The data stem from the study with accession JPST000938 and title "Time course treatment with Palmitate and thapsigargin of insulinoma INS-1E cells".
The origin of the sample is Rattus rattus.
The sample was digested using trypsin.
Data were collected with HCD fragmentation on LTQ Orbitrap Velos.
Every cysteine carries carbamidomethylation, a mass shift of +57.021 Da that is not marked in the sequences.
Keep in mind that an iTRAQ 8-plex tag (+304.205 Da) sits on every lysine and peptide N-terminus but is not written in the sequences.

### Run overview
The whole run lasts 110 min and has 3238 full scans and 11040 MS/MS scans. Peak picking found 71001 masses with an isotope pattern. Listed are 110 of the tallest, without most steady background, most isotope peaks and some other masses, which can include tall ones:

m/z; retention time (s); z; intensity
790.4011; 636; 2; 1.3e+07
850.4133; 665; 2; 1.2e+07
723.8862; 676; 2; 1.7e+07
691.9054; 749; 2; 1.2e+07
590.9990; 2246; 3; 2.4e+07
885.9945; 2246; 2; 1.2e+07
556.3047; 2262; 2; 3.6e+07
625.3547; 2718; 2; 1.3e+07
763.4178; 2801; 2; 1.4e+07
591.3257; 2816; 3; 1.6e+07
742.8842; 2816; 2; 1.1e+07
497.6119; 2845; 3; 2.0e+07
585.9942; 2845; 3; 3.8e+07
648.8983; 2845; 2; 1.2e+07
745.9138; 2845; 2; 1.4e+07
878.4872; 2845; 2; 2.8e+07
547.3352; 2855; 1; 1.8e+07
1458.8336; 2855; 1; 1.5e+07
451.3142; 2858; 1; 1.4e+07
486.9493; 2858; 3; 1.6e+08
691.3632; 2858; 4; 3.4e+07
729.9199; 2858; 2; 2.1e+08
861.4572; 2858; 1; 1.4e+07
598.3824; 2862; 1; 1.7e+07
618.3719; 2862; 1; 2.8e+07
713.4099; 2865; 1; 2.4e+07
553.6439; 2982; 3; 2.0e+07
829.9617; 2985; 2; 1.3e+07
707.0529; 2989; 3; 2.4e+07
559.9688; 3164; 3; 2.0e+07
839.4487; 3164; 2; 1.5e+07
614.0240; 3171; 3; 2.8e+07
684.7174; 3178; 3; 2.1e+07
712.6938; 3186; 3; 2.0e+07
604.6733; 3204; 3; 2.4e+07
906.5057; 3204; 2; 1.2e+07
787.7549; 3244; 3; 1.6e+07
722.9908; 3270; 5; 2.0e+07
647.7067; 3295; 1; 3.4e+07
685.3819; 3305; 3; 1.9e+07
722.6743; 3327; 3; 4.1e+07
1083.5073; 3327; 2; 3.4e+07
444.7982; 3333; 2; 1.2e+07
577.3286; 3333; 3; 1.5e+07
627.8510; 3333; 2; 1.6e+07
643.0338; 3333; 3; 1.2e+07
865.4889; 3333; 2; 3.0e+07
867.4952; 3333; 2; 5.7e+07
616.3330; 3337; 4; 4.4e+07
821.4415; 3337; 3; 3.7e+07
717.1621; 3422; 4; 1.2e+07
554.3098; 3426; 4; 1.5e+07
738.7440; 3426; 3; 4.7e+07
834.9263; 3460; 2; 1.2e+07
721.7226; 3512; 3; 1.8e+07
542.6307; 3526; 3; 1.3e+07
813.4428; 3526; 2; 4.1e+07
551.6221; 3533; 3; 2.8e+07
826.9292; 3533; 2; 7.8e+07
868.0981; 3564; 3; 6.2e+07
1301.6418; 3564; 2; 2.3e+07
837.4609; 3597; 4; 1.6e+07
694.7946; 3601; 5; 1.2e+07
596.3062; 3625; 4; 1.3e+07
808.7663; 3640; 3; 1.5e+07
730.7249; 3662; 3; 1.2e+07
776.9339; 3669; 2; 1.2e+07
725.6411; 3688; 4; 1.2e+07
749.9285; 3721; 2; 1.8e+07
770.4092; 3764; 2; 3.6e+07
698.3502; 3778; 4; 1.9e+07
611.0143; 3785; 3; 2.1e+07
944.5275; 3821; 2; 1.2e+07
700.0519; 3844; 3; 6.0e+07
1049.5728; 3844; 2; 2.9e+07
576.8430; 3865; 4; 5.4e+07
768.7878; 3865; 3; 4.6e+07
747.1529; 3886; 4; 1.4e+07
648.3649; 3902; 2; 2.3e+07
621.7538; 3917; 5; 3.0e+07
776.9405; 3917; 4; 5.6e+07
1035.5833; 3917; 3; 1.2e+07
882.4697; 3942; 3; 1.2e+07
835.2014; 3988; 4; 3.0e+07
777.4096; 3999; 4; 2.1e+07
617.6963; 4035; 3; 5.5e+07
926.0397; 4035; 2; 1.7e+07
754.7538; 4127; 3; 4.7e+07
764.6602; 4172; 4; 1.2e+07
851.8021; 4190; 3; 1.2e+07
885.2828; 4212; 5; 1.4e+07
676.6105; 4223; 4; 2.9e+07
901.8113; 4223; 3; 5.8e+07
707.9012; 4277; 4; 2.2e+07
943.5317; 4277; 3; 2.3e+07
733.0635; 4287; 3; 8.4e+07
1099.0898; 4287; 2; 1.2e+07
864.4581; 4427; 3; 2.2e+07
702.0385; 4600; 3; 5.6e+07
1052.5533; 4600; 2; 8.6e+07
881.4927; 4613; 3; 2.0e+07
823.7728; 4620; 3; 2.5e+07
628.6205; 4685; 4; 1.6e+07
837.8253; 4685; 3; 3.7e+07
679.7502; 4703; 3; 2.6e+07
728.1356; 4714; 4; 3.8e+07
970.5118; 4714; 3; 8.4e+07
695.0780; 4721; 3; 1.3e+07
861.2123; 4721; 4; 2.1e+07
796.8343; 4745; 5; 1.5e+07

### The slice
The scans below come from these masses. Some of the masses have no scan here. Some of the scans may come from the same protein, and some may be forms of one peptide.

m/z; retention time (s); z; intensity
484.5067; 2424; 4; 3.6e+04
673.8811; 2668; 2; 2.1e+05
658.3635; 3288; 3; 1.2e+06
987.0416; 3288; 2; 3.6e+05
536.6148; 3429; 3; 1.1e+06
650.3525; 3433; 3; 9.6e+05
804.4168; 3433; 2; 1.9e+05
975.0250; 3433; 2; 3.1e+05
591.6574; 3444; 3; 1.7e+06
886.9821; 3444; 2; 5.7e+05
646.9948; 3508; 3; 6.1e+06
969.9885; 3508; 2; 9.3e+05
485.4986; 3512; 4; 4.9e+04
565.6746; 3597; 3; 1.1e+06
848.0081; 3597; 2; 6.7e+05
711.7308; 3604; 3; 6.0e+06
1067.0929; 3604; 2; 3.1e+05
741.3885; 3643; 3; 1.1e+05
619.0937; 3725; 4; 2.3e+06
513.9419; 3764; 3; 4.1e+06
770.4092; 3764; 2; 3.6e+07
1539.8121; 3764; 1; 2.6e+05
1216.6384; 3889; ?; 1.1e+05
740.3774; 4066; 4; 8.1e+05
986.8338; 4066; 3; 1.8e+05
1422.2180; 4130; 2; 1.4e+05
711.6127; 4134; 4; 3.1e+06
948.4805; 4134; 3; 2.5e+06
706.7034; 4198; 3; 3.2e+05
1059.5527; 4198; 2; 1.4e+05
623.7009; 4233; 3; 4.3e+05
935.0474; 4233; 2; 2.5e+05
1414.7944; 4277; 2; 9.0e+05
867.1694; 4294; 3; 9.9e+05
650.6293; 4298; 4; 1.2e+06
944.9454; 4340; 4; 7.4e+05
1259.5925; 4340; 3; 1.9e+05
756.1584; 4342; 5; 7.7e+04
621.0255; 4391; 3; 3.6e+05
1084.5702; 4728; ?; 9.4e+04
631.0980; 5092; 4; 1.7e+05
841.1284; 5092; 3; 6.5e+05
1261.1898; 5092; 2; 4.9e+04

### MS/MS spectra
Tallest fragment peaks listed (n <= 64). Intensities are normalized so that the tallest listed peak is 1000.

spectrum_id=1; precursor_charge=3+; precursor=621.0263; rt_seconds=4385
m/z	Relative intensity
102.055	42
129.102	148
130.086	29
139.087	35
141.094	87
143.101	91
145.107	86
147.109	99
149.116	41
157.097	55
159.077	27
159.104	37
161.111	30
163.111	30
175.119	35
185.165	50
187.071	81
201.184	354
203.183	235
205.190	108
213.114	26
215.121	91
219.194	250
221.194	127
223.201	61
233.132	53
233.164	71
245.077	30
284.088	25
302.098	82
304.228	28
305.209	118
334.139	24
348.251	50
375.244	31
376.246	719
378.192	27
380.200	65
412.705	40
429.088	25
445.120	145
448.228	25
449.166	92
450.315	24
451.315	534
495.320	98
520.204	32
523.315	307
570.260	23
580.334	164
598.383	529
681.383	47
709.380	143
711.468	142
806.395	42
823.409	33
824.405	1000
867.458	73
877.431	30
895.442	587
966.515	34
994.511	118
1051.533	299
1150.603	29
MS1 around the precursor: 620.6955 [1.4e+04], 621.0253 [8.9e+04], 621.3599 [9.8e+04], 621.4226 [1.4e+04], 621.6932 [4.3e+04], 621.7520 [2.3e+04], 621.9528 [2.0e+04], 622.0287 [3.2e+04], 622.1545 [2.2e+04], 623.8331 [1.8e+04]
Peak annotations:
* 451.315 = y1 +K
* 598.383 = y2 +F
* 711.468 = y3 +I
* 376.246 = b1 +A
* 523.315 = b2 +F
* 580.334 = b3 +G
* 709.380 = b4 +E
* 824.405 = b5 +D
* 895.442 = b6 +A
* 994.511 = b7 +V
* 1051.533 = b8 +G
* 1150.603 = b9 +V
* 806.395 = b5-18
* 877.431 = b6-18
* 348.251 = a1
* 495.320 = a2
* 681.383 = a4
* 867.458 = a6
* 966.515 = a7
* 129.102 = int(VG-28)
* 157.097 = int(VG)
* 159.077 = int(GE-28)
* 187.071 = int(GE)
* 245.077 = int(ED)
* 284.088 = int(GED-18)
* 302.098 = int(GED)
* 334.139 = int(FGE)
* 449.166 = int(FGED)
* 102.055 = imm E
* 305.209 = cleaved tag
Putative peptide: AFGEDAVGVIFK [very high]

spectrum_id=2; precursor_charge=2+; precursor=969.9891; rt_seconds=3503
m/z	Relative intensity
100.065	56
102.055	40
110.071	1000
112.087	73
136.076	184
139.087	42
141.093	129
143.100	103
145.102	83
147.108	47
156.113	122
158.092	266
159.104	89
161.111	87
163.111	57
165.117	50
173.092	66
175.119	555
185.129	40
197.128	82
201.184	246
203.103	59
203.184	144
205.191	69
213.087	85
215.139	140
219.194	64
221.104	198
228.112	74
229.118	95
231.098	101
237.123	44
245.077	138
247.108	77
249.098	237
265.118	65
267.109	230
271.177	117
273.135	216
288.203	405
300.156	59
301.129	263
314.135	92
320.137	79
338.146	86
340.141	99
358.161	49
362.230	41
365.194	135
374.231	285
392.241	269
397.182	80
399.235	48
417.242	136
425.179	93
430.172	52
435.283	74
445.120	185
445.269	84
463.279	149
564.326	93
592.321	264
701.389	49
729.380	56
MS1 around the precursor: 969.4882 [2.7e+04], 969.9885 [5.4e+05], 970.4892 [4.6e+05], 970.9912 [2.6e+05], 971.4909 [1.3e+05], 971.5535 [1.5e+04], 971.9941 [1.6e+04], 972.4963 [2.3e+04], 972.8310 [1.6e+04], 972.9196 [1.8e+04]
Peak annotations:
* 175.119 = y1 +R
* 288.203 = y2 +I
* 417.242 = y3 +E
* 392.241 = b1 +S
* 463.279 = b2 +A
* 592.321 = b3 +E
* 729.380 = b4 +H
* 158.092 = y1-17
* 271.177 = y2-17
* 399.235 = y3-18
* 445.269 = b2-18
* 435.283 = a2
* 564.326 = a3
* 701.389 = a4
* 173.092 = int(TA)
* 185.129 = int(AL)
* 203.103 = int(TE-28)
* 213.087 = int(TE-18)
* 229.118 = int(LD)
* 231.098 = int(TE)
* 237.123 = int(YT-28)
* 245.077 = int(DE)
* 247.108 = int(YT-18)
* 249.098 = int(EH-18)
* 265.118 = int(YT)
* 267.109 = int(EH)
* 273.135 = int(HY-28)
* 300.156 = int(ALD)
* 301.129 = int(HY)
* 320.137 = int(AEH-18)
* 338.146 = int(AEH)
* 358.161 = int(LDE)
* 430.172 = int(EHY)
* 102.055 = imm E
* 110.071 = imm H
* 112.087 = imm R-17
* 136.076 = imm Y
Putative peptide: SAEHYTETALDEIR [very high]

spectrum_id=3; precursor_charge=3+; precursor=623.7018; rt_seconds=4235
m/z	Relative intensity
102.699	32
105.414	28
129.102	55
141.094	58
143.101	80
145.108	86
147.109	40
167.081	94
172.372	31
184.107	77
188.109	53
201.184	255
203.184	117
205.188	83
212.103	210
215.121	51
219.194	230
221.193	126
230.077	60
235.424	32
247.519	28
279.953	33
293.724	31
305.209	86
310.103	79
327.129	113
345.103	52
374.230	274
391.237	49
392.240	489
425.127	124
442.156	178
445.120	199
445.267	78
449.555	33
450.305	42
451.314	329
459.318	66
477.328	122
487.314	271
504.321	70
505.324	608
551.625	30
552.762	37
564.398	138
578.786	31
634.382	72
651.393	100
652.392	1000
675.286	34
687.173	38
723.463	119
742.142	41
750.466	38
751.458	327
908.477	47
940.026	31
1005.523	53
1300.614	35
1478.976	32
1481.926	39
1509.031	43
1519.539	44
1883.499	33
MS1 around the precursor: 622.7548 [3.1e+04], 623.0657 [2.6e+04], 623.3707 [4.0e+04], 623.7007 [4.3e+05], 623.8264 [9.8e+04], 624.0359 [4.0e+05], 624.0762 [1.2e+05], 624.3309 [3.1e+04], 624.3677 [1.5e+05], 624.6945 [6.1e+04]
Peak annotations:
* 451.314 = y1 +K
* 564.398 = y2 +L
* 392.240 = b1 +S
* 505.324 = b2 +I
* 652.392 = b3 +F
* 751.458 = b4 +V
* 487.314 = b2-18
* 634.382 = b3-18
* 477.328 = a2
* 723.463 = a4
* 184.107 = int(PN-28)
* 212.103 = int(PN)
* 230.077 = int(ND)
* 327.129 = int(PND)
* 345.103 = int(NDD)
* 442.156 = int(PNDD)
* 305.209 = cleaved tag
Putative peptide: SIFVLPNDDLK [very high]

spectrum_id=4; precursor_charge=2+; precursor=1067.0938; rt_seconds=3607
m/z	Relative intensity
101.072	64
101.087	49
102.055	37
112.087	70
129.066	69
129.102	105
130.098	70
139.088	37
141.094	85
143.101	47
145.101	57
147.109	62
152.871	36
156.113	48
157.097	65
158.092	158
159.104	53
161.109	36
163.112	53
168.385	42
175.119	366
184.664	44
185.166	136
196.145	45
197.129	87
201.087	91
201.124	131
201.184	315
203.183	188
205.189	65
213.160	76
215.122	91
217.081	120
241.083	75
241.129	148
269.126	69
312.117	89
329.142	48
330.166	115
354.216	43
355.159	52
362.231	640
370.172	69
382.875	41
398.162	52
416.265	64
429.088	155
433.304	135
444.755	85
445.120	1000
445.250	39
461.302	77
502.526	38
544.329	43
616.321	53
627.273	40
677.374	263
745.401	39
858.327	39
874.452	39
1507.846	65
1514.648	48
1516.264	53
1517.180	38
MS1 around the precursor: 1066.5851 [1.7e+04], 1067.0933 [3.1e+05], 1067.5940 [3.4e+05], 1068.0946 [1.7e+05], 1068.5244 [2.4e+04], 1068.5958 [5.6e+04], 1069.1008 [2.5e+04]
Peak annotations:
* 175.119 = y1 +R
* 416.265 = y3 +QI
* 616.321 = y5 +AE
* 745.401 = y6 +E
* 874.452 = y7 +E
* 362.231 = b1 +G
* 461.302 = b2 +V
* 677.374 = b4 +TD
* 158.092 = y1-17
* 544.329 = b3-18
* 433.304 = a2
* 329.142 = int(AEQ)
* 330.166 = int(TDI)
* 101.072 = imm Q
* 102.055 = imm E
* 112.087 = imm R-17
Putative peptide: GVTDIVITREEAEQIR [very high]

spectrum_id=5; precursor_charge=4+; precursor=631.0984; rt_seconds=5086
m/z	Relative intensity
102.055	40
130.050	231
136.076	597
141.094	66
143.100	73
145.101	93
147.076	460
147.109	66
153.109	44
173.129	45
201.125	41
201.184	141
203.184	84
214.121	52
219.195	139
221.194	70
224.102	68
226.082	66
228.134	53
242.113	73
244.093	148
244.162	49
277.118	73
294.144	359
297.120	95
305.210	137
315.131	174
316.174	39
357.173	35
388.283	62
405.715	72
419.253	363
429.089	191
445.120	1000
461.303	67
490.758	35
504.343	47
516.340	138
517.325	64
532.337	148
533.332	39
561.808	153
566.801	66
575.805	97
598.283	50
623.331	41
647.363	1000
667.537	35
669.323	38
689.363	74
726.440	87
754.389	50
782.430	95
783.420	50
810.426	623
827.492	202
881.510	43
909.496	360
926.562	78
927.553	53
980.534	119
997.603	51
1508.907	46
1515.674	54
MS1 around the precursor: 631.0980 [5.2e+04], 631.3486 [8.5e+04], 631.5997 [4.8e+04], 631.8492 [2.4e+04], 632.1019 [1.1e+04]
Peak annotations:
* 147.076 = y1 +Q
* 294.144 = y2 +F
* 726.440 = y3 +K
* 827.492 = y4 +T
* 926.562 = y5 +V
* 997.603 = y6 +A
* 419.253 = b1 +N
* 532.337 = b2 +L
* 647.363 = b3 +D
* 810.426 = b4 +Y
* 909.496 = b5 +V
* 980.534 = b6 +A
* 130.050 = y1-17
* 277.118 = y2-17
* 504.343 = a2
* 782.430 = a4
* 881.510 = a5
* 173.129 = int(SI-28)
* 201.125 = int(SI)
* 226.082 = int(NE-18)
* 228.134 = int(IN)
* 244.093 = int(NE)
* 297.120 = int(NEA-18)
* 315.131 = int(NEA)
* 357.173 = int(INE)
* 102.055 = imm E
* 136.076 = imm Y
* 305.210 = cleaved tag
* 533.332 = b2 isotope
* 927.553 = y5 isotope
Putative peptide: NLDYVATSINEAVTKFQ [very high]

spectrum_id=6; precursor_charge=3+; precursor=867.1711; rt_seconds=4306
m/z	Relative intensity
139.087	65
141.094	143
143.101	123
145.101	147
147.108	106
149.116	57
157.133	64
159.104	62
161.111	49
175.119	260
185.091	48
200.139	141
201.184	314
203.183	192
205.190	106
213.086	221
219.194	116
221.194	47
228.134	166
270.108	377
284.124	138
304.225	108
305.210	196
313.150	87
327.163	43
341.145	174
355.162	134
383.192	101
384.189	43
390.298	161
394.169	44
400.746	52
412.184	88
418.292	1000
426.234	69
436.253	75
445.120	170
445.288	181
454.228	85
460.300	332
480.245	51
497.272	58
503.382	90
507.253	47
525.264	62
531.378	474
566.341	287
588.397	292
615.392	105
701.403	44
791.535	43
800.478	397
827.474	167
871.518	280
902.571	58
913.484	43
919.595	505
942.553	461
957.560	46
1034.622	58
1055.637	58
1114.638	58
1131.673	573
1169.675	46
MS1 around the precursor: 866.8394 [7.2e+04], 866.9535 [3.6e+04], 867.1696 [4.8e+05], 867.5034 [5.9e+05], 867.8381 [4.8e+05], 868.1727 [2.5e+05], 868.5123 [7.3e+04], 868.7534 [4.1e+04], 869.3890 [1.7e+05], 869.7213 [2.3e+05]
Peak annotations:
* 175.119 = y1 +R
* 791.535 = y4 +LAK
* 919.595 = y6 +GA
* 460.300 = y6(2+)
* 1034.622 = y7 +D
* 1131.673 = y8 +P
* 566.341 = y8(2+)
* 418.292 = b1 +L
* 531.378 = b2 +L
* 588.397 = b3 +G
* 800.478 = b5 +PD
* 871.518 = b6 +A
* 942.553 = b7 +A
* 1055.637 = b8 +I
* 1169.675 = b9 +N
* 902.571 = y6-17
* 1114.638 = y8-17
* 390.298 = a1
* 503.382 = a2
* 185.091 = int(PD-28)
* 200.139 = int(IN-28)
* 213.086 = int(PD)
* 228.134 = int(IN)
* 270.108 = int(GPD)
* 284.124 = int(PDA)
* 341.145 = int(GPDA)
* 355.162 = int(PDAA)
* 383.192 = int(LGPD)
* 454.228 = int(PDGAL)
* 525.264 = int(PDGALA)
* 305.210 = cleaved tag
* 384.189 = int(LGPD) isotope
Putative peptide: LLGPDAAINLADPDGALAKR [very high]

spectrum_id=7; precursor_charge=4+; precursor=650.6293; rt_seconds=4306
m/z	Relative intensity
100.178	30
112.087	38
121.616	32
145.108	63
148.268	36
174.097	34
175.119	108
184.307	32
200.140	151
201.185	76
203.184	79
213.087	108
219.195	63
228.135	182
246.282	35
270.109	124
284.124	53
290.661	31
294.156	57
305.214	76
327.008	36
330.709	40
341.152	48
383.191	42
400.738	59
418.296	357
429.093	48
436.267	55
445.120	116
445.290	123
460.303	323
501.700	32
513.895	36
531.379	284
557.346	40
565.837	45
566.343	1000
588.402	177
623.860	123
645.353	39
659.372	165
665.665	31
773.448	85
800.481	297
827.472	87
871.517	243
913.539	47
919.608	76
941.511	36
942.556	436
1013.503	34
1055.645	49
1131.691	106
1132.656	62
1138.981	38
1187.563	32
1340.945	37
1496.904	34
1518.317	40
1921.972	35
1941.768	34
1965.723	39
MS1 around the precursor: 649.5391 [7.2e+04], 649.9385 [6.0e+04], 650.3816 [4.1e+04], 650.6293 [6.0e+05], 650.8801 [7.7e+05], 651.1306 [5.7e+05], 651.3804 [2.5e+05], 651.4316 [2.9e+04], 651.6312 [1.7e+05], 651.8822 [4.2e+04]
The same neutral mass as scan 6, at another charge and at about the same time. Shared peaks include scan 6's b6, b7, b8, y1, y6, y6(2+), y8 and y8(2+).
Peak annotations:
* 175.119 = y1 +R
* 919.608 = y6
* 460.303 = y6(2+)
* 1131.691 = y8 +PD
* 566.343 = y8(2+)
* 623.860 = y9(2+) +D
* 659.372 = y10(2+) +A
* 418.296 = b1 +L
* 531.379 = b2 +L
* 588.402 = b3 +G
* 800.481 = b5 +PD
* 871.517 = b6 +A
* 942.556 = b7 +A
* 1055.645 = b8 +I
* 557.346 = y8-18(2+)
* 200.140 = int(IN-28)
* 213.087 = int(PD)
* 228.135 = int(IN)
* 270.109 = int(GPD)
* 284.124 = int(PDA)
* 383.191 = int(LGPD)
* 112.087 = imm R-17
* 305.214 = cleaved tag
Putative peptide: LLGPDAAINLADPDGALAKR [very high]

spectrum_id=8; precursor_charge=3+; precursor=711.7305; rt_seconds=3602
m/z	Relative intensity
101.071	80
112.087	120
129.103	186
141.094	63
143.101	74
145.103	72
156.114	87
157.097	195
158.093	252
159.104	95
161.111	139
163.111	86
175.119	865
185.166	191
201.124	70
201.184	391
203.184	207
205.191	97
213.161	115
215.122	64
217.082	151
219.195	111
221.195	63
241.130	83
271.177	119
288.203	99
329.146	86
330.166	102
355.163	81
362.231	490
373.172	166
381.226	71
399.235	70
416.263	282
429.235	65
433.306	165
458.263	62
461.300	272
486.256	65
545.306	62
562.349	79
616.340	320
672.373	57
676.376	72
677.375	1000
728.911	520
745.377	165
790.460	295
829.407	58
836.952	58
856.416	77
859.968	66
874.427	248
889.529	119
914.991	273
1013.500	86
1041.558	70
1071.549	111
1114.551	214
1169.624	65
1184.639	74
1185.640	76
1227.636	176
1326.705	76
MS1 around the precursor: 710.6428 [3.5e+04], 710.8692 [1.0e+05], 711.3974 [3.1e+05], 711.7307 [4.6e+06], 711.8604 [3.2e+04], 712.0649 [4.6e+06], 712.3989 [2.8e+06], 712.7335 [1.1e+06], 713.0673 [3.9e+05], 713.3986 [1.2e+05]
Same neutral mass as scan 4, in a different charge state and at about the same time. Recurring here: that scan's b1, b2, b4, y1 and y3.
Peak annotations:
* 175.119 = y1 +R
* 288.203 = y2 +I
* 416.263 = y3 +Q
* 545.306 = y4 +E
* 616.340 = y5 +A
* 745.377 = y6 +E
* 874.427 = y7 +E
* 672.373 = y11(2+)
* 728.911 = y12(2+) +I
* 836.952 = y14(2+) +TD
* 362.231 = b1 +G
* 461.300 = b2 +V
* 562.349 = b3 +T
* 677.375 = b4 +D
* 790.460 = b5 +I
* 889.529 = b6 +V
* 158.093 = y1-17
* 271.177 = y2-17
* 399.235 = y3-17
* 856.416 = y7-18
* 1013.500 = y8-17
* 1114.551 = y9-17
* 1227.636 = y10-17
* 1326.705 = y11-17
* 914.991 = b14-17(2+)
* 433.306 = a2
* 185.166 = int(IV-28)
* 201.124 = int(VT)
* 213.161 = int(IV)
* 217.082 = int(TD)
* 329.146 = int(AEQ)
* 330.166 = int(TDI)
* 429.235 = int(VTDI)
* 101.071 = imm Q
* 112.087 = imm R-17
Putative peptide: GVTDIVITREEAEQIR [very high]

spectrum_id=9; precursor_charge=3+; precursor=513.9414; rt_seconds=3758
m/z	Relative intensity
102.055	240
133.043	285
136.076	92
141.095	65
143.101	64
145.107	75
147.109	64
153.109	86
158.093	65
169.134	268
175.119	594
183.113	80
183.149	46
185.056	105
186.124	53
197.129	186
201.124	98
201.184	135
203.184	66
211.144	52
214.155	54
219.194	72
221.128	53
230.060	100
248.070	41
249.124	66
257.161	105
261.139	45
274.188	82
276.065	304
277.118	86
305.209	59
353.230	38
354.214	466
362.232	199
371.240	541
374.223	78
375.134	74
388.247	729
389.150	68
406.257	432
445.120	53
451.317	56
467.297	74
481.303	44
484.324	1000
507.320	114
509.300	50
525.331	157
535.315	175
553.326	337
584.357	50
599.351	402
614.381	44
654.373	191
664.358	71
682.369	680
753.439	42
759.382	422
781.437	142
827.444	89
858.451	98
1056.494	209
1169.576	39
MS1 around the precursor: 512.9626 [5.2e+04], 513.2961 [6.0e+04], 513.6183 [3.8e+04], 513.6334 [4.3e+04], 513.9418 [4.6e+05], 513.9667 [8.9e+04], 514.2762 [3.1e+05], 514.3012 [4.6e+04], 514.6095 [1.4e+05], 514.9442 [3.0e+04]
Peak annotations:
* 175.119 = y1 +R
* 274.188 = y2 +V
* 371.240 = y3 +P
* 186.124 = y3(2+)
* 484.324 = y4 +L
* 599.351 = y5 +D
* 759.382 = y6 +C
* 858.451 = y7 +V
* 406.257 = b1 +T
* 553.326 = b2 +F
* 682.369 = b3 +E
* 781.437 = b4 +V
* 1056.494 = b6 +CD
* 1169.576 = b7 +L
* 158.093 = y1-17
* 257.161 = y2-17
* 353.230 = y3-18
* 354.214 = y3-17
* 467.297 = y4-17
* 535.315 = b2-18
* 664.358 = b3-18
* 525.331 = a2
* 654.373 = a3
* 753.439 = a4
* 169.134 = int(PV-28)
* 183.149 = int(LP-28)
* 197.129 = int(PV)
* 211.144 = int(LP)
* 248.070 = int(CD-28)
* 249.124 = int(FE-28)
* 276.065 = int(CD)
* 277.118 = int(FE)
* 375.134 = int(VCD)
* 389.150 = int(EVC)
* 102.055 = imm E
* 133.043 = imm C(cam)
* 305.209 = cleaved tag
Putative peptide: TFEVCDLPVR [very high]

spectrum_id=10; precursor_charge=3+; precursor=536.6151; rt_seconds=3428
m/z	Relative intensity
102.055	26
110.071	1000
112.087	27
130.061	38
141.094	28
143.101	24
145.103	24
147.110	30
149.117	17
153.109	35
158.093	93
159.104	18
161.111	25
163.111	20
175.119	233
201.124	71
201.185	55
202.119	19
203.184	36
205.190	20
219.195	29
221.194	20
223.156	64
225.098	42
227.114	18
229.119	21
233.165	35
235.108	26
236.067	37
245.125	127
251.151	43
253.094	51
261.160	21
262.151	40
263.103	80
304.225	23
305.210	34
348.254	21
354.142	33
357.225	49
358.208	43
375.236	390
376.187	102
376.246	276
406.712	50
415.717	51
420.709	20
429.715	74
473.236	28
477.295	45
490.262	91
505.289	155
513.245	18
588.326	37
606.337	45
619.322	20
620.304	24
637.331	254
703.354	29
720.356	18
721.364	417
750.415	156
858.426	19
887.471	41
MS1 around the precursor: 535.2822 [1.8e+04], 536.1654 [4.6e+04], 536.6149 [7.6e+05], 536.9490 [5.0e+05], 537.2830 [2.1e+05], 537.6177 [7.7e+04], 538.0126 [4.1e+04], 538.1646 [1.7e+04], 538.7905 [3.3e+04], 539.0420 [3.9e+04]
Peak annotations:
* 175.119 = y1 +R
* 262.151 = y2 +S
* 375.236 = y3 +L
* 490.262 = y4 +D
* 637.331 = y5 +F
* 750.415 = y6 +L
* 887.471 = y7 +H
* 376.246 = b1 +A
* 505.289 = b2 +E
* 606.337 = b3 +T
* 721.364 = b4 +D
* 858.426 = b5 +H
* 429.715 = b5(2+)
* 158.093 = y1-17
* 245.125 = y2-17
* 357.225 = y3-18
* 358.208 = y3-17
* 473.236 = y4-17
* 619.322 = y5-18
* 620.304 = y5-17
* 588.326 = b3-18
* 703.354 = b4-18
* 420.709 = b5-18(2+)
* 348.254 = a1
* 477.295 = a2
* 201.124 = int(LS)
* 223.156 = int(HL-28)
* 225.098 = int(DH-28)
* 229.119 = int(DL)
* 233.165 = int(LF-28)
* 235.108 = int(FD-28)
* 251.151 = int(HL)
* 253.094 = int(DH)
* 261.160 = int(LF)
* 263.103 = int(FD)
* 354.142 = int(TDH)
* 376.187 = int(LFD)
* 513.245 = int(DHLF)
* 102.055 = imm E
* 110.071 = imm H
* 112.087 = imm R-17
* 305.210 = cleaved tag
Putative peptide: AETDHLFDLSR [very high]

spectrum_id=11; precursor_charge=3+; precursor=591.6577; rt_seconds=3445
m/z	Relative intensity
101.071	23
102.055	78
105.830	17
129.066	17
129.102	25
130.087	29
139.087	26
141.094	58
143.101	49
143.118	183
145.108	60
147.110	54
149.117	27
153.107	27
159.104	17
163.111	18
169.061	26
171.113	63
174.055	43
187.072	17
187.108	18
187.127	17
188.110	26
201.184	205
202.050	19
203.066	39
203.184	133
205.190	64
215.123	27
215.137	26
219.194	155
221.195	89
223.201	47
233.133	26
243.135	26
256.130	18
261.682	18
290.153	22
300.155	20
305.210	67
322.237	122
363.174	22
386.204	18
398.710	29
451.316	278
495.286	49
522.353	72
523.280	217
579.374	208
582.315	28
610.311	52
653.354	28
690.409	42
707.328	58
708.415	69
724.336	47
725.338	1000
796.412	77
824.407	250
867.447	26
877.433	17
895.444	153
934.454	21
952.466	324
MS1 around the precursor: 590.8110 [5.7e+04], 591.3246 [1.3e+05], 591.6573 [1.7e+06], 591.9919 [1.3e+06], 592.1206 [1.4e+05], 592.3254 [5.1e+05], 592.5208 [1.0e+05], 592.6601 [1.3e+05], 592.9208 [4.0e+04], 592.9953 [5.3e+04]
Peak annotations:
* 451.316 = y1 +K
* 522.353 = y2 +A
* 261.682 = y2(2+)
* 579.374 = y3 +G
* 708.415 = y4 +E
* 523.280 = b1 +W[Dioxidation]
* 610.311 = b2 +S
* 725.338 = b3 +D
* 824.407 = b4 +V
* 895.444 = b5 +A
* 952.466 = b6 +G
* 690.409 = y4-18
* 707.328 = b3-18
* 877.433 = b5-18
* 934.454 = b6-18
* 495.286 = a1
* 796.412 = a4
* 867.447 = a5
* 101.071 = int(AG-28)
* 129.066 = int(AG)
* 143.118 = int(VA-28)
* 169.061 = int(EG-18)
* 171.113 = int(VA)
* 187.072 = int(EG)
* 203.066 = int(SD)
* 215.137 = int(LE-28)
* 243.135 = int(LE)
* 300.155 = int(GLE)
* 102.055 = imm E
* 305.210 = cleaved tag
Putative peptide: W[Dioxidation]SDVAGLEGAK [high]

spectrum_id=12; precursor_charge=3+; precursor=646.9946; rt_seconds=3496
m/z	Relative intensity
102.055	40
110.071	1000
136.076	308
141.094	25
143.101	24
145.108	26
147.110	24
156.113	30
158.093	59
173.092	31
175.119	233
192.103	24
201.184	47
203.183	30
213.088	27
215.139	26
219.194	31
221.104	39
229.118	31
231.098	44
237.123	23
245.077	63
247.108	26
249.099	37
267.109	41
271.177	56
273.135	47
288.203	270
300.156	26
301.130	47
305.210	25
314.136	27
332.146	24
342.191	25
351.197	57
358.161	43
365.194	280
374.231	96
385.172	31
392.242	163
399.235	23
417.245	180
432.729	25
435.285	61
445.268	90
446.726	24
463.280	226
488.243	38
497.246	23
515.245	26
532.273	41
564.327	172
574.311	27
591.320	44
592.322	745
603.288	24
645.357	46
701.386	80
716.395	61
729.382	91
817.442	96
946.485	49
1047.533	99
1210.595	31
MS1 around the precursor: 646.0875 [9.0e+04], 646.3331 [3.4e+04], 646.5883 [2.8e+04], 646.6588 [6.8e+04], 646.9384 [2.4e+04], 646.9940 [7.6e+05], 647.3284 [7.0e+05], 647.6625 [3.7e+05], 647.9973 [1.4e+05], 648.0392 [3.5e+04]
Same neutral mass as scan 2, at another charge and at about the same time. Recurring here: scan 2's b1, b2, b3, b4, y1, y2 and y3.
Peak annotations:
* 175.119 = y1 +R
* 288.203 = y2 +I
* 417.245 = y3 +E
* 532.273 = y4 +D
* 645.357 = y5 +L
* 716.395 = y6 +A
* 817.442 = y7 +T
* 946.485 = y8 +E
* 1047.533 = y9 +T
* 1210.595 = y10 +Y
* 392.242 = b1 +S
* 463.280 = b2 +A
* 592.322 = b3 +E
* 729.382 = b4 +H
* 365.194 = b4(2+)
* 446.726 = b5(2+) +Y
* 497.246 = b6(2+) +T
* 158.093 = y1-17
* 271.177 = y2-17
* 399.235 = y3-18
* 515.245 = y4-17
* 445.268 = b2-18
* 574.311 = b3-18
* 488.243 = b6-18(2+)
* 603.288 = b8-18(2+)
* 435.285 = a2
* 564.327 = a3
* 701.386 = a4
* 173.092 = int(TA)
* 213.088 = int(TE-18)
* 229.118 = int(LD)
* 231.098 = int(TE)
* 245.077 = int(DE)
* 249.099 = int(EH-18)
* 267.109 = int(EH)
* 273.135 = int(HY-28)
* 300.156 = int(ALD)
* 301.130 = int(HY)
* 314.136 = int(TET-18)
* 332.146 = int(TET)
* 358.161 = int(LDE)
* 102.055 = imm E
* 110.071 = imm H
* 136.076 = imm Y
* 305.210 = cleaved tag
Putative peptide: SAEHYTETALDEIR [very high]

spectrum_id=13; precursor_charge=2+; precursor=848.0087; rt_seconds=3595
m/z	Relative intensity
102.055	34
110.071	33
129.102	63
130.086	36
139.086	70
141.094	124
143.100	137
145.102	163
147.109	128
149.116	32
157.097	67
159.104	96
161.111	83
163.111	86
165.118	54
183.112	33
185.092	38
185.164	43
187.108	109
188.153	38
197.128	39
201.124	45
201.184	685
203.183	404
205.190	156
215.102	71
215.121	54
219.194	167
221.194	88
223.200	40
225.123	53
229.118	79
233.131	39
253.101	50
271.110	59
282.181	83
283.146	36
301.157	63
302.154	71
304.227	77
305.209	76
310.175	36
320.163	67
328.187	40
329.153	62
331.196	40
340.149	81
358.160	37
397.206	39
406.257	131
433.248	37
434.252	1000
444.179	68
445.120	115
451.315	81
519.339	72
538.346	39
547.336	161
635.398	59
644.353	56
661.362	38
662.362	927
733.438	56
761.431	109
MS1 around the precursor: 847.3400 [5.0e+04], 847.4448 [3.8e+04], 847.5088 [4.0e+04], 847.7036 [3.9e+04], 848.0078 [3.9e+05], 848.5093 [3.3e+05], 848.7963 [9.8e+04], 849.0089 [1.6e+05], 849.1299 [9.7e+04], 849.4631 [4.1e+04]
Peak annotations:
* 451.315 = y1 +K
* 538.346 = y2 +S
* 635.398 = y3 +P
* 434.252 = b1 +E
* 547.336 = b2 +I
* 662.362 = b3 +D
* 761.431 = b4 +V
* 644.353 = b3-18
* 406.257 = a1
* 519.339 = a2
* 733.438 = a4
* 328.187 = int(IDV)
* 102.055 = imm E
* 305.209 = cleaved tag
Putative peptide: EIDVISVPSK [very high]

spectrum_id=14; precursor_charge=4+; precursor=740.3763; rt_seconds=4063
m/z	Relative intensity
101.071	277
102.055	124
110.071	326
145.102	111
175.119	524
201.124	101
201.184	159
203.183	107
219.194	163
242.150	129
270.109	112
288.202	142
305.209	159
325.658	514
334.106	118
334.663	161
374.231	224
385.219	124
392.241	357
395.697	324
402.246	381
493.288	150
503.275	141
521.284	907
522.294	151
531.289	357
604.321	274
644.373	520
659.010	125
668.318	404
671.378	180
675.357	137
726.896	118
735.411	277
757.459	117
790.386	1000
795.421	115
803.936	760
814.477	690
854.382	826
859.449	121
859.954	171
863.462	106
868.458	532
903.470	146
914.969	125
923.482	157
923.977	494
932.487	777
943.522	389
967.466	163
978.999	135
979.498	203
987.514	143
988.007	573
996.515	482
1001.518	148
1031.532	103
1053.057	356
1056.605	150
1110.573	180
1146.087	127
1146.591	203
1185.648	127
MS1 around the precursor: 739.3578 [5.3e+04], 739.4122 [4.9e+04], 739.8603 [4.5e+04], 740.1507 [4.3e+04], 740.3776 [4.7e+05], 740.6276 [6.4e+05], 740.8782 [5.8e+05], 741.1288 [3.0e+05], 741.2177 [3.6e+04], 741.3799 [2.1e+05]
Peak annotations:
* 175.119 = y1 +R
* 288.202 = y2 +I
* 402.246 = y3 +N
* 531.289 = y4 +E
* 644.373 = y5 +L
* 757.459 = y6 +L
* 814.477 = y7 +G
* 943.522 = y8 +E
* 1056.605 = y9 +I
* 1185.648 = y10 +E
* 671.378 = y11(2+) +R
* 735.411 = y12(2+) +Q
* 803.936 = y13(2+) +H
* 868.458 = y14(2+) +E
* 932.487 = y15(2+) +Q
* 996.515 = y16(2+) +Q
* 1053.057 = y17(2+) +L
* 1110.573 = y18(2+) +D
* 1146.087 = y19(2+) +A
* 392.241 = b1 +S
* 521.284 = b2 +E
* 668.318 = b3 +M[Oxidation]
* 854.382 = b5 +AD
* 967.466 = b6 +L
* 385.219 = y3-17
* 726.896 = y12-17(2+)
* 795.421 = y13-17(2+)
* 859.449 = y14-18(2+)
* 923.482 = y15-18(2+)
* 923.977 = y15-17(2+)
* 987.514 = y16-18(2+)
* 988.007 = y16-17(2+)
* 503.275 = b2-18
* 604.321 = b3-64
* 675.357 = b4-64
* 790.386 = b5-64
* 903.470 = b6-64
* 1031.532 = b7-64
* 493.288 = a2
* 242.150 = int(LQ)
* 334.106 = int(M[Oxidation]AD)
* 101.071 = imm Q
* 102.055 = imm E
* 110.071 = imm H
* 305.209 = cleaved tag
* 522.294 = b2 isotope
* 859.954 = y14-18(2+) isotope
* 1146.591 = y19(2+) isotope
Putative peptide: SEM[Oxidation]ADLQQEHQREIEGLLENIR [very high]

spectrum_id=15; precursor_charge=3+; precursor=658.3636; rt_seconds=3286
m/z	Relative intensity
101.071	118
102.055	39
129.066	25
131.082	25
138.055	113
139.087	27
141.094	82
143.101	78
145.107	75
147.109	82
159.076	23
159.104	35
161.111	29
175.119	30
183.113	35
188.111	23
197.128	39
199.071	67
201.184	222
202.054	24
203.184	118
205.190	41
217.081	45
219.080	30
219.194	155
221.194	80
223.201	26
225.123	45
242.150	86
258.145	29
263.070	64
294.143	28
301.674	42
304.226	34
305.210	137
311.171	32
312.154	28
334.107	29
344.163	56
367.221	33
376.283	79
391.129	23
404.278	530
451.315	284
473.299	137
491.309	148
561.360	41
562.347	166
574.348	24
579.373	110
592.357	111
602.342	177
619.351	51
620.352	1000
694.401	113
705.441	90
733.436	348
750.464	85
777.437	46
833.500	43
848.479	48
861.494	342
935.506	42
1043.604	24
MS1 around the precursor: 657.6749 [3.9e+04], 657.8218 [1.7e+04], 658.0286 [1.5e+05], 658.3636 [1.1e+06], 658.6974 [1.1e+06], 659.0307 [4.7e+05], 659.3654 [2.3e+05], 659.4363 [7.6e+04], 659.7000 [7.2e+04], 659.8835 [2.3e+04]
Peak annotations:
* 451.315 = y1 +K
* 579.373 = y2 +Q
* 694.401 = y3 +D
* 404.278 = b1 +V
* 491.309 = b2 +S
* 620.352 = b3 +E
* 733.436 = b4 +L
* 861.494 = b5 +Q
* 561.360 = y2-18
* 562.347 = y2-17
* 777.437 = y4-64
* 848.479 = y5-64
* 935.506 = y6-64
* 473.299 = b2-18
* 602.342 = b3-18
* 1043.604 = b7-18
* 376.283 = a1
* 592.357 = a3
* 705.441 = a4
* 833.500 = a5
* 131.082 = int(SA-28)
* 159.076 = int(SA)
* 199.071 = int(SE-18)
* 217.081 = int(SE)
* 219.080 = int(AM[Oxidation])
* 242.150 = int(LQ)
* 263.070 = int(M[Oxidation]D)
* 334.107 = int(AM[Oxidation]D)
* 391.129 = int(M[Oxidation]DQ)
* 101.071 = imm Q
* 102.055 = imm E
* 305.210 = cleaved tag
Putative peptide: VSELQLSAM[Oxidation]DQK [very high]

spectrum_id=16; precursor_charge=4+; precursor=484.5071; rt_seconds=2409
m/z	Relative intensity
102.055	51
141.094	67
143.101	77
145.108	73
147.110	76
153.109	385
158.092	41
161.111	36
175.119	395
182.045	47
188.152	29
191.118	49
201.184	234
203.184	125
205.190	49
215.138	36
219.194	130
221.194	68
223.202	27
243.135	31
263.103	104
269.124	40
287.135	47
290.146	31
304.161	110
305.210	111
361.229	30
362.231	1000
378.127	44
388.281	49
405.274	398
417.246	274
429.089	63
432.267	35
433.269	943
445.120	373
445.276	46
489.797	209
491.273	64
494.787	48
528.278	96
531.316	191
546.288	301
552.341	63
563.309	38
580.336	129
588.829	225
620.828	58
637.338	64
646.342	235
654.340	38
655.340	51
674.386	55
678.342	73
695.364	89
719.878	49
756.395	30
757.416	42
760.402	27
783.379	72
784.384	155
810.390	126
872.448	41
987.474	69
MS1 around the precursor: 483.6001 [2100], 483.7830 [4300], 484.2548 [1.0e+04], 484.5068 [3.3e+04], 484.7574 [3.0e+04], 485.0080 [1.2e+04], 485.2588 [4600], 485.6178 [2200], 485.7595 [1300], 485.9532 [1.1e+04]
Peak annotations:
* 175.119 = y1 +R
* 304.161 = y2 +E
* 417.246 = y3 +L
* 546.288 = y4 +E
* 489.797 = y5(2+) +K
* 563.309 = y6(2+) +M[Oxidation]
* 620.828 = y7(2+) +D
* 678.342 = y8(2+) +D
* 362.231 = b1 +G
* 433.269 = b2 +A
* 580.336 = b3 +F
* 695.364 = b4 +D
* 810.390 = b5 +D
* 158.092 = y1-17
* 287.135 = y2-17
* 528.278 = y4-18
* 531.316 = y6-64(2+)
* 588.829 = y7-64(2+)
* 646.342 = y8-64(2+)
* 872.448 = b10-17(2+)
* 405.274 = a2
* 552.341 = a3
* 215.138 = int(EL-28)
* 243.135 = int(EL)
* 263.103 = int(FD)
* 378.127 = int(FDD)
* 102.055 = imm E
* 305.210 = cleaved tag
Putative peptide: GAFDDM[Oxidation]KELER [very high]

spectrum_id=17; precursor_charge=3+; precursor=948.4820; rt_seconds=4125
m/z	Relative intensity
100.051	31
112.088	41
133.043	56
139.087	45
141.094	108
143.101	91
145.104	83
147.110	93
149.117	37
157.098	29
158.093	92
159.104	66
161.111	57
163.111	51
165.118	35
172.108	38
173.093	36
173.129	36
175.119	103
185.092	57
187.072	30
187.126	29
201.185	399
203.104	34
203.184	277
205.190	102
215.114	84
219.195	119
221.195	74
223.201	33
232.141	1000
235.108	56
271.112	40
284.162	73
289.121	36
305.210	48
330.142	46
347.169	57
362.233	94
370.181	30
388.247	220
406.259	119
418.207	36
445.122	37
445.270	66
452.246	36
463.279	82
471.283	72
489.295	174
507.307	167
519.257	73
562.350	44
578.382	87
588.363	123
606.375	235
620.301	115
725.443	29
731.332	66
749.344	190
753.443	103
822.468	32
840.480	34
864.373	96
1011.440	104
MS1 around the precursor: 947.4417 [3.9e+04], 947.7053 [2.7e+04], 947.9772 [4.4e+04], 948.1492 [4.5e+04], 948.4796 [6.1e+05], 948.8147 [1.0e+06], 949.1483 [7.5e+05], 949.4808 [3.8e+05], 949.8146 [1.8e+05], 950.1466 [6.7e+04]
Peak annotations:
* 175.119 = y1 +R
* 232.141 = y2 +G
* 347.169 = y3 +D
* 418.207 = y4 +A
* 519.257 = y5 +T
* 620.301 = y6 +T
* 749.344 = y7 +E
* 864.373 = y8 +D
* 1011.440 = y9 +F
* 406.259 = b1 +T
* 507.307 = b2 +T
* 606.375 = b3 +V
* 753.443 = b4 +F
* 840.480 = b5 +S
* 158.093 = y1-17
* 215.114 = y2-17
* 330.142 = y3-17
* 731.332 = y7-18
* 489.295 = b2-18
* 588.363 = b3-18
* 822.468 = b5-18
* 578.382 = a3
* 725.443 = a4
* 173.093 = int(TA)
* 185.092 = int(TT-18)
* 187.072 = int(GE)
* 203.104 = int(TT)
* 235.108 = int(FS)
* 562.350 = int(EK)
* 112.088 = imm R-17
* 133.043 = imm C(cam)
* 305.210 = cleaved tag
Putative peptide: TTVFSCTLGEKFDETTADGR [very high]

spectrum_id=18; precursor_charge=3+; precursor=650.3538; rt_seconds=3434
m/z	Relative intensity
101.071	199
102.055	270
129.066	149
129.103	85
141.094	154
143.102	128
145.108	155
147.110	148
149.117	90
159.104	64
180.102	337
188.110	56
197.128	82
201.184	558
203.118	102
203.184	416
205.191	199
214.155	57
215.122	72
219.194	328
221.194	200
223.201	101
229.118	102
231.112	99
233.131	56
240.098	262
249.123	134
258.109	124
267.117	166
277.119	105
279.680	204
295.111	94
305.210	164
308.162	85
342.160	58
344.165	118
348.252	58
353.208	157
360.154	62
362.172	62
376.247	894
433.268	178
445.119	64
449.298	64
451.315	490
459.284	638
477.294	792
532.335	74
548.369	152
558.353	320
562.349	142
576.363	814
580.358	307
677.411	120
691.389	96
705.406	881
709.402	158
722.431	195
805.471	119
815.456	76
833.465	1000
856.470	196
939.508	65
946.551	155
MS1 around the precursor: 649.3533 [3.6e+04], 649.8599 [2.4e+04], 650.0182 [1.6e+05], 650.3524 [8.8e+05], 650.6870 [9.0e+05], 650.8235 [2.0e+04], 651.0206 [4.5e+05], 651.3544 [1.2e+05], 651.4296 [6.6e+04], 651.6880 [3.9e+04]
Peak annotations:
* 451.315 = y1 +K
* 580.358 = y2 +E
* 709.402 = y3 +E
* 856.470 = y4 +F
* 376.247 = b1 +A
* 477.294 = b2 +T
* 576.363 = b3 +V
* 705.406 = b4 +E
* 833.465 = b5 +Q
* 946.551 = b6 +L
* 562.349 = y2-18
* 691.389 = y3-18
* 939.508 = y5-64
* 459.284 = b2-18
* 558.353 = b3-18
* 815.456 = b5-18
* 348.252 = a1
* 449.298 = a2
* 548.369 = a3
* 677.411 = a4
* 805.471 = a5
* 229.118 = int(VE)
* 240.098 = int(EQ-18)
* 249.123 = int(FE-28)
* 258.109 = int(EQ)
* 267.117 = int(M[Oxidation]F-28)
* 277.119 = int(FE)
* 295.111 = int(M[Oxidation]F)
* 101.071 = imm Q
* 102.055 = imm E
* 305.210 = cleaved tag
Putative peptide: ATVEQLM[Oxidation]FEEK [very high]

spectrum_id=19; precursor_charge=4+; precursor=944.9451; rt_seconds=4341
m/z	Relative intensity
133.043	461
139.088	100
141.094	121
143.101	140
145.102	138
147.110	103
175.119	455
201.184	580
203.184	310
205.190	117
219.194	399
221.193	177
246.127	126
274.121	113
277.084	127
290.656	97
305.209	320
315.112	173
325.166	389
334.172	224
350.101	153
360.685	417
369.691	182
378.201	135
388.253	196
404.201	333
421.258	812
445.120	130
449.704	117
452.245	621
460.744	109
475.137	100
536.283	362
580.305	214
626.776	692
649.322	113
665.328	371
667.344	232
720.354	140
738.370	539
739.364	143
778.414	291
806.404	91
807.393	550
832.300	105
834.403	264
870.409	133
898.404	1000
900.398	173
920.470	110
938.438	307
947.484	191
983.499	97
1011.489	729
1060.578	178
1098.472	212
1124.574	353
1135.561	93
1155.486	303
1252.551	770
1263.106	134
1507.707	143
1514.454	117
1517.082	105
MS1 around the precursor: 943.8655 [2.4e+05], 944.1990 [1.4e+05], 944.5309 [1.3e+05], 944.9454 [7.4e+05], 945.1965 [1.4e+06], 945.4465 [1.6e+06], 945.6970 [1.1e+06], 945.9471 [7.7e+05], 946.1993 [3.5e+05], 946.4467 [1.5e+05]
Peak annotations:
* 175.119 = y1 +R
* 421.258 = y3 +FV
* 536.283 = y4 +D
* 665.328 = y5 +E
* 778.414 = y6 +L
* 938.438 = y7 +C
* 1098.472 = y8 +C
* 1155.486 = y9 +G
* 1252.551 = y10 +P
* 626.776 = y10(2+)
* 452.245 = b1 +M[Oxidation]
* 580.305 = b2 +Q
* 667.344 = b3 +S
* 738.370 = b4 +A
* 898.404 = b5 +C
* 1011.489 = b6 +L
* 1124.574 = b7 +L
* 1263.106 = b17(2+)
* 649.322 = b3-18
* 720.354 = b4-18
* 834.403 = b5-64
* 947.484 = b6-64
* 1060.578 = b7-64
* 870.409 = a5
* 983.499 = a6
* 246.127 = int(CL-28)
* 274.121 = int(CL)
* 277.084 = int(M[Oxidation]E)
* 315.112 = int(PGC)
* 350.101 = int(SDM[Oxidation])
* 475.137 = int(PGCC)
* 133.043 = imm C(cam)
* 305.209 = cleaved tag
* 739.364 = b4 isotope
Putative peptide: M[Oxidation]QSACLLSDM[Oxidation]ESFKAANPGCCLEDFVR [very high]

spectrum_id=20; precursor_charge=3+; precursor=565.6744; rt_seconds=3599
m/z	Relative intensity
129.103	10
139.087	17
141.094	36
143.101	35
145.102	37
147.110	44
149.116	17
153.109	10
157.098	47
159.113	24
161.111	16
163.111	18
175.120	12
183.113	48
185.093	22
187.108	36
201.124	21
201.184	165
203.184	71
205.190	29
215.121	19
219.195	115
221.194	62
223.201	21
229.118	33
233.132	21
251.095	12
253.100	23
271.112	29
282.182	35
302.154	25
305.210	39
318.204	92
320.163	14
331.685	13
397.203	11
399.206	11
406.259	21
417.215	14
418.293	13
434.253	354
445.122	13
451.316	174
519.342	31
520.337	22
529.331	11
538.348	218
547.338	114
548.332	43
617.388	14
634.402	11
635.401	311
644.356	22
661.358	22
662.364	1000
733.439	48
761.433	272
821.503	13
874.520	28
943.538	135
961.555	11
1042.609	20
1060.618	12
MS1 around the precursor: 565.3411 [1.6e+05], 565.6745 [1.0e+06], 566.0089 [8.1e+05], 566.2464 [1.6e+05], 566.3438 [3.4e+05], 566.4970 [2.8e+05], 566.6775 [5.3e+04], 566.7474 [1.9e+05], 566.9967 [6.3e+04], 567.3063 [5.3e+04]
The same neutral mass as scan 13, at another charge and at about the same time. The peaks in common include that scan's b1, b2, b3, b4, y1, y2 and y3.
Peak annotations:
* 451.316 = y1 +K
* 538.348 = y2 +S
* 635.401 = y3 +P
* 318.204 = y3(2+)
* 821.503 = y5 +SV
* 434.253 = b1 +E
* 547.338 = b2 +I
* 662.364 = b3 +D
* 761.433 = b4 +V
* 874.520 = b5 +I
* 961.555 = b6 +S
* 1060.618 = b7 +V
* 520.337 = y2-18
* 617.388 = y3-18
* 529.331 = b2-18
* 644.356 = b3-18
* 943.538 = b6-18
* 1042.609 = b7-18
* 406.259 = a1
* 519.342 = a2
* 733.439 = a4
* 157.098 = int(PS-28)
* 159.113 = int(SV-28)
* 183.113 = int(IS-18)
* 185.093 = int(PS)
* 187.108 = int(SV)
* 201.124 = int(IS)
* 229.118 = int(ID)
* 305.210 = cleaved tag
* 548.332 = b2 isotope
Putative peptide: EIDVISVPSK [very high]

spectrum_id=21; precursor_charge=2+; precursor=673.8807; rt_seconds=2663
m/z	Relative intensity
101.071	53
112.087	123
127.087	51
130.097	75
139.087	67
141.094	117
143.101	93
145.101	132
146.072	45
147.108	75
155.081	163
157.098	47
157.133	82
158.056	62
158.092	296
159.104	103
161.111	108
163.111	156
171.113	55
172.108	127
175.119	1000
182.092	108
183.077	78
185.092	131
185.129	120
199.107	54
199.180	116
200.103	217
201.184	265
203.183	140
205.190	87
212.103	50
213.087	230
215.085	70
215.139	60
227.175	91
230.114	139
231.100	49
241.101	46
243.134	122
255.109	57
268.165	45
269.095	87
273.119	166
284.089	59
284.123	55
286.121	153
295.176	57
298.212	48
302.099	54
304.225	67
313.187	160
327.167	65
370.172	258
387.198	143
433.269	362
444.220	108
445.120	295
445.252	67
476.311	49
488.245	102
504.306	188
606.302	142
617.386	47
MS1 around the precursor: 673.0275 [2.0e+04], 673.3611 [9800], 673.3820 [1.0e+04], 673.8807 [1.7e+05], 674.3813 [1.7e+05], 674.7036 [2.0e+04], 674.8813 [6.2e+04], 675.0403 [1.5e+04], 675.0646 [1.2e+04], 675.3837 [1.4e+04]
Peak annotations:
* 175.119 = y1 +R
* 387.198 = y3 +PD
* 488.245 = y4 +T
* 433.269 = b1 +Q
* 504.306 = b2 +A
* 617.386 = b3 +I
* 158.092 = y1-17
* 273.119 = y2-17
* 370.172 = y3-17
* 476.311 = a2
* 298.212 = int(AIL)
* 101.071 = imm Q
* 112.087 = imm R-17
Putative peptide: QAILETPDR [very high]

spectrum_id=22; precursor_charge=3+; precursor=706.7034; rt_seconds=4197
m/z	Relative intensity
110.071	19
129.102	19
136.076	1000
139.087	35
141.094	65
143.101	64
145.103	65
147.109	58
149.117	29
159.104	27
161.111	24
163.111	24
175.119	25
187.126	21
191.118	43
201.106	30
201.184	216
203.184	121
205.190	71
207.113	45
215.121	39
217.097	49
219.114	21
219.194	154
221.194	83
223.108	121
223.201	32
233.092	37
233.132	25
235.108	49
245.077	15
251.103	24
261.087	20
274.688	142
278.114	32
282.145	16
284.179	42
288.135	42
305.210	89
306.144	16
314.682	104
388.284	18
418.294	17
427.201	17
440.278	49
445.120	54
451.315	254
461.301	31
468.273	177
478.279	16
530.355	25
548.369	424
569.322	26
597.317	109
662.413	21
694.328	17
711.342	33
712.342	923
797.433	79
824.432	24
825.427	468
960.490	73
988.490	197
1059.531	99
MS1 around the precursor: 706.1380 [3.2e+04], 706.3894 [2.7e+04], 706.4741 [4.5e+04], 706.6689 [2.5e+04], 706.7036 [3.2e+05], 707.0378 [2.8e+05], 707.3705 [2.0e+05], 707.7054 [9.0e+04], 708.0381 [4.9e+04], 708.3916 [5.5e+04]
Peak annotations:
* 451.315 = y1 +K
* 548.369 = y2 +P
* 274.688 = y2(2+)
* 662.413 = y3 +N
* 468.273 = b1 +Y
* 597.317 = b2 +E
* 712.342 = b3 +D
* 825.427 = b4 +L
* 988.490 = b5 +Y
* 1059.531 = b6 +A
* 530.355 = y2-18
* 694.328 = b3-18
* 440.278 = a1
* 569.322 = a2
* 797.433 = a4
* 960.490 = a5
* 191.118 = int(AF-28)
* 207.113 = int(YA-28)
* 219.114 = int(AF)
* 223.108 = int(SY-28)
* 233.092 = int(SY-18)
* 235.108 = int(YA)
* 245.077 = int(ED)
* 251.103 = int(SY)
* 278.114 = int(YN)
* 288.135 = int(AFS-18)
* 306.144 = int(AFS)
* 136.076 = imm Y
* 305.210 = cleaved tag
Putative peptide: YEDLYAFSYNPK [very high]

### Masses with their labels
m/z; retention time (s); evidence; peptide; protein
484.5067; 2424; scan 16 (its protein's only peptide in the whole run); GAFDDM[Oxidation]KELER; Slit1 (rests on one peptide)
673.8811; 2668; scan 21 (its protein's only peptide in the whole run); QAILETPDR; Foxp4 (rests on one peptide)
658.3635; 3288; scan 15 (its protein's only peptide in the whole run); VSELQLSAM[Oxidation]DQK; Mad1l1 (rests on one peptide)
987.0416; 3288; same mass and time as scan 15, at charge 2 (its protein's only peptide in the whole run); VSELQLSAM[Oxidation]DQK; Mad1l1 (rests on one peptide)
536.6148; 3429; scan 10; AETDHLFDLSR; Dmap1
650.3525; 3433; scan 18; ATVEQLM[Oxidation]FEEK; Rabep1
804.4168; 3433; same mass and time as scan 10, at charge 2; AETDHLFDLSR; Dmap1
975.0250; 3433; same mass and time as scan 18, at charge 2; ATVEQLM[Oxidation]FEEK; Rabep1
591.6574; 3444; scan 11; W[Dioxidation]SDVAGLEGAK; Vps4b
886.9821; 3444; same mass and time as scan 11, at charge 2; W[Dioxidation]SDVAGLEGAK; Vps4b
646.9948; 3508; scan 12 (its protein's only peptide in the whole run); SAEHYTETALDEIR; Srpk1 (rests on one peptide)
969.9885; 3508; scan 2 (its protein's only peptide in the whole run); SAEHYTETALDEIR; Srpk1 (rests on one peptide)
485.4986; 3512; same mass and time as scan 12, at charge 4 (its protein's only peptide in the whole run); SAEHYTETALDEIR; Srpk1 (rests on one peptide)
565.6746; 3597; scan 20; EIDVISVPSK; Kif2c
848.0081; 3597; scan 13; EIDVISVPSK; Kif2c
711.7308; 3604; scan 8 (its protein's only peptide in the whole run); GVTDIVITREEAEQIR; Ogfod3 (rests on one peptide)
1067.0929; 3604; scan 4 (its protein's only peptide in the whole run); GVTDIVITREEAEQIR; Ogfod3 (rests on one peptide)
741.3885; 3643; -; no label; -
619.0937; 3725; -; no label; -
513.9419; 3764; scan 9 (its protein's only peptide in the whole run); TFEVCDLPVR; Copb2 (rests on one peptide)
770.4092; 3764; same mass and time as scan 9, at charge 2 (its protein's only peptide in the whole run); TFEVCDLPVR; Copb2 (rests on one peptide)
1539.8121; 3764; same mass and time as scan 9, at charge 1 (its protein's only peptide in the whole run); TFEVCDLPVR; Copb2 (rests on one peptide)
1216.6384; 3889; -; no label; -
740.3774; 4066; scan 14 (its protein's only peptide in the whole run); SEM[Oxidation]ADLQQEHQREIEGLLENIR; Kif3a (rests on one peptide)
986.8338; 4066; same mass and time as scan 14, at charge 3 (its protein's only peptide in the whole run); SEM[Oxidation]ADLQQEHQREIEGLLENIR; Kif3a (rests on one peptide)
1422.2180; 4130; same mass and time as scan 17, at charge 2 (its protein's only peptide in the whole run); TTVFSCTLGEKFDETTADGR; Fabp5 (rests on one peptide)
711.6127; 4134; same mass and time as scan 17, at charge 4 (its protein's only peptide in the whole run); TTVFSCTLGEKFDETTADGR; Fabp5 (rests on one peptide)
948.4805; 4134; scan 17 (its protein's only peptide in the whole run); TTVFSCTLGEKFDETTADGR; Fabp5 (rests on one peptide)
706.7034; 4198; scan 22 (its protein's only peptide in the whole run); YEDLYAFSYNPK; Mtmr6 (rests on one peptide)
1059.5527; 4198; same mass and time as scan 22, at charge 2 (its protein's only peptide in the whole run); YEDLYAFSYNPK; Mtmr6 (rests on one peptide)
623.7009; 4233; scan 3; SIFVLPNDDLK; Bptf
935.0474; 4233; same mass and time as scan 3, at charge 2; SIFVLPNDDLK; Bptf
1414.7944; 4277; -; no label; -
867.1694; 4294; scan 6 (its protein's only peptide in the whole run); LLGPDAAINLADPDGALAKR; Dctn2 (rests on one peptide)
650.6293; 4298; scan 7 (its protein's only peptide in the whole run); LLGPDAAINLADPDGALAKR; Dctn2 (rests on one peptide)
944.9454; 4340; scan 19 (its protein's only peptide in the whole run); M[Oxidation]QSACLLSDM[Oxidation]ESFKAANPGCCLEDFVR; Rab3gap1 (rests on one peptide)
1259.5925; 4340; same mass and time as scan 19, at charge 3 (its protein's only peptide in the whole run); M[Oxidation]QSACLLSDM[Oxidation]ESFKAANPGCCLEDFVR; Rab3gap1 (rests on one peptide)
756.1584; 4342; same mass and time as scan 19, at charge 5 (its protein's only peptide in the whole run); M[Oxidation]QSACLLSDM[Oxidation]ESFKAANPGCCLEDFVR; Rab3gap1 (rests on one peptide)
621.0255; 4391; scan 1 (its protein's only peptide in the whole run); AFGEDAVGVIFK; Pik3cb (rests on one peptide)
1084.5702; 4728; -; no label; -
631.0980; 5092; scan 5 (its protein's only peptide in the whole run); NLDYVATSINEAVTKFQ; Got1 (rests on one peptide)
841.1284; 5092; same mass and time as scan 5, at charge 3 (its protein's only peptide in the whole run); NLDYVATSINEAVTKFQ; Got1 (rests on one peptide)
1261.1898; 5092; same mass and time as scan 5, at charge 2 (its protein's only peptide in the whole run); NLDYVATSINEAVTKFQ; Got1 (rests on one peptide)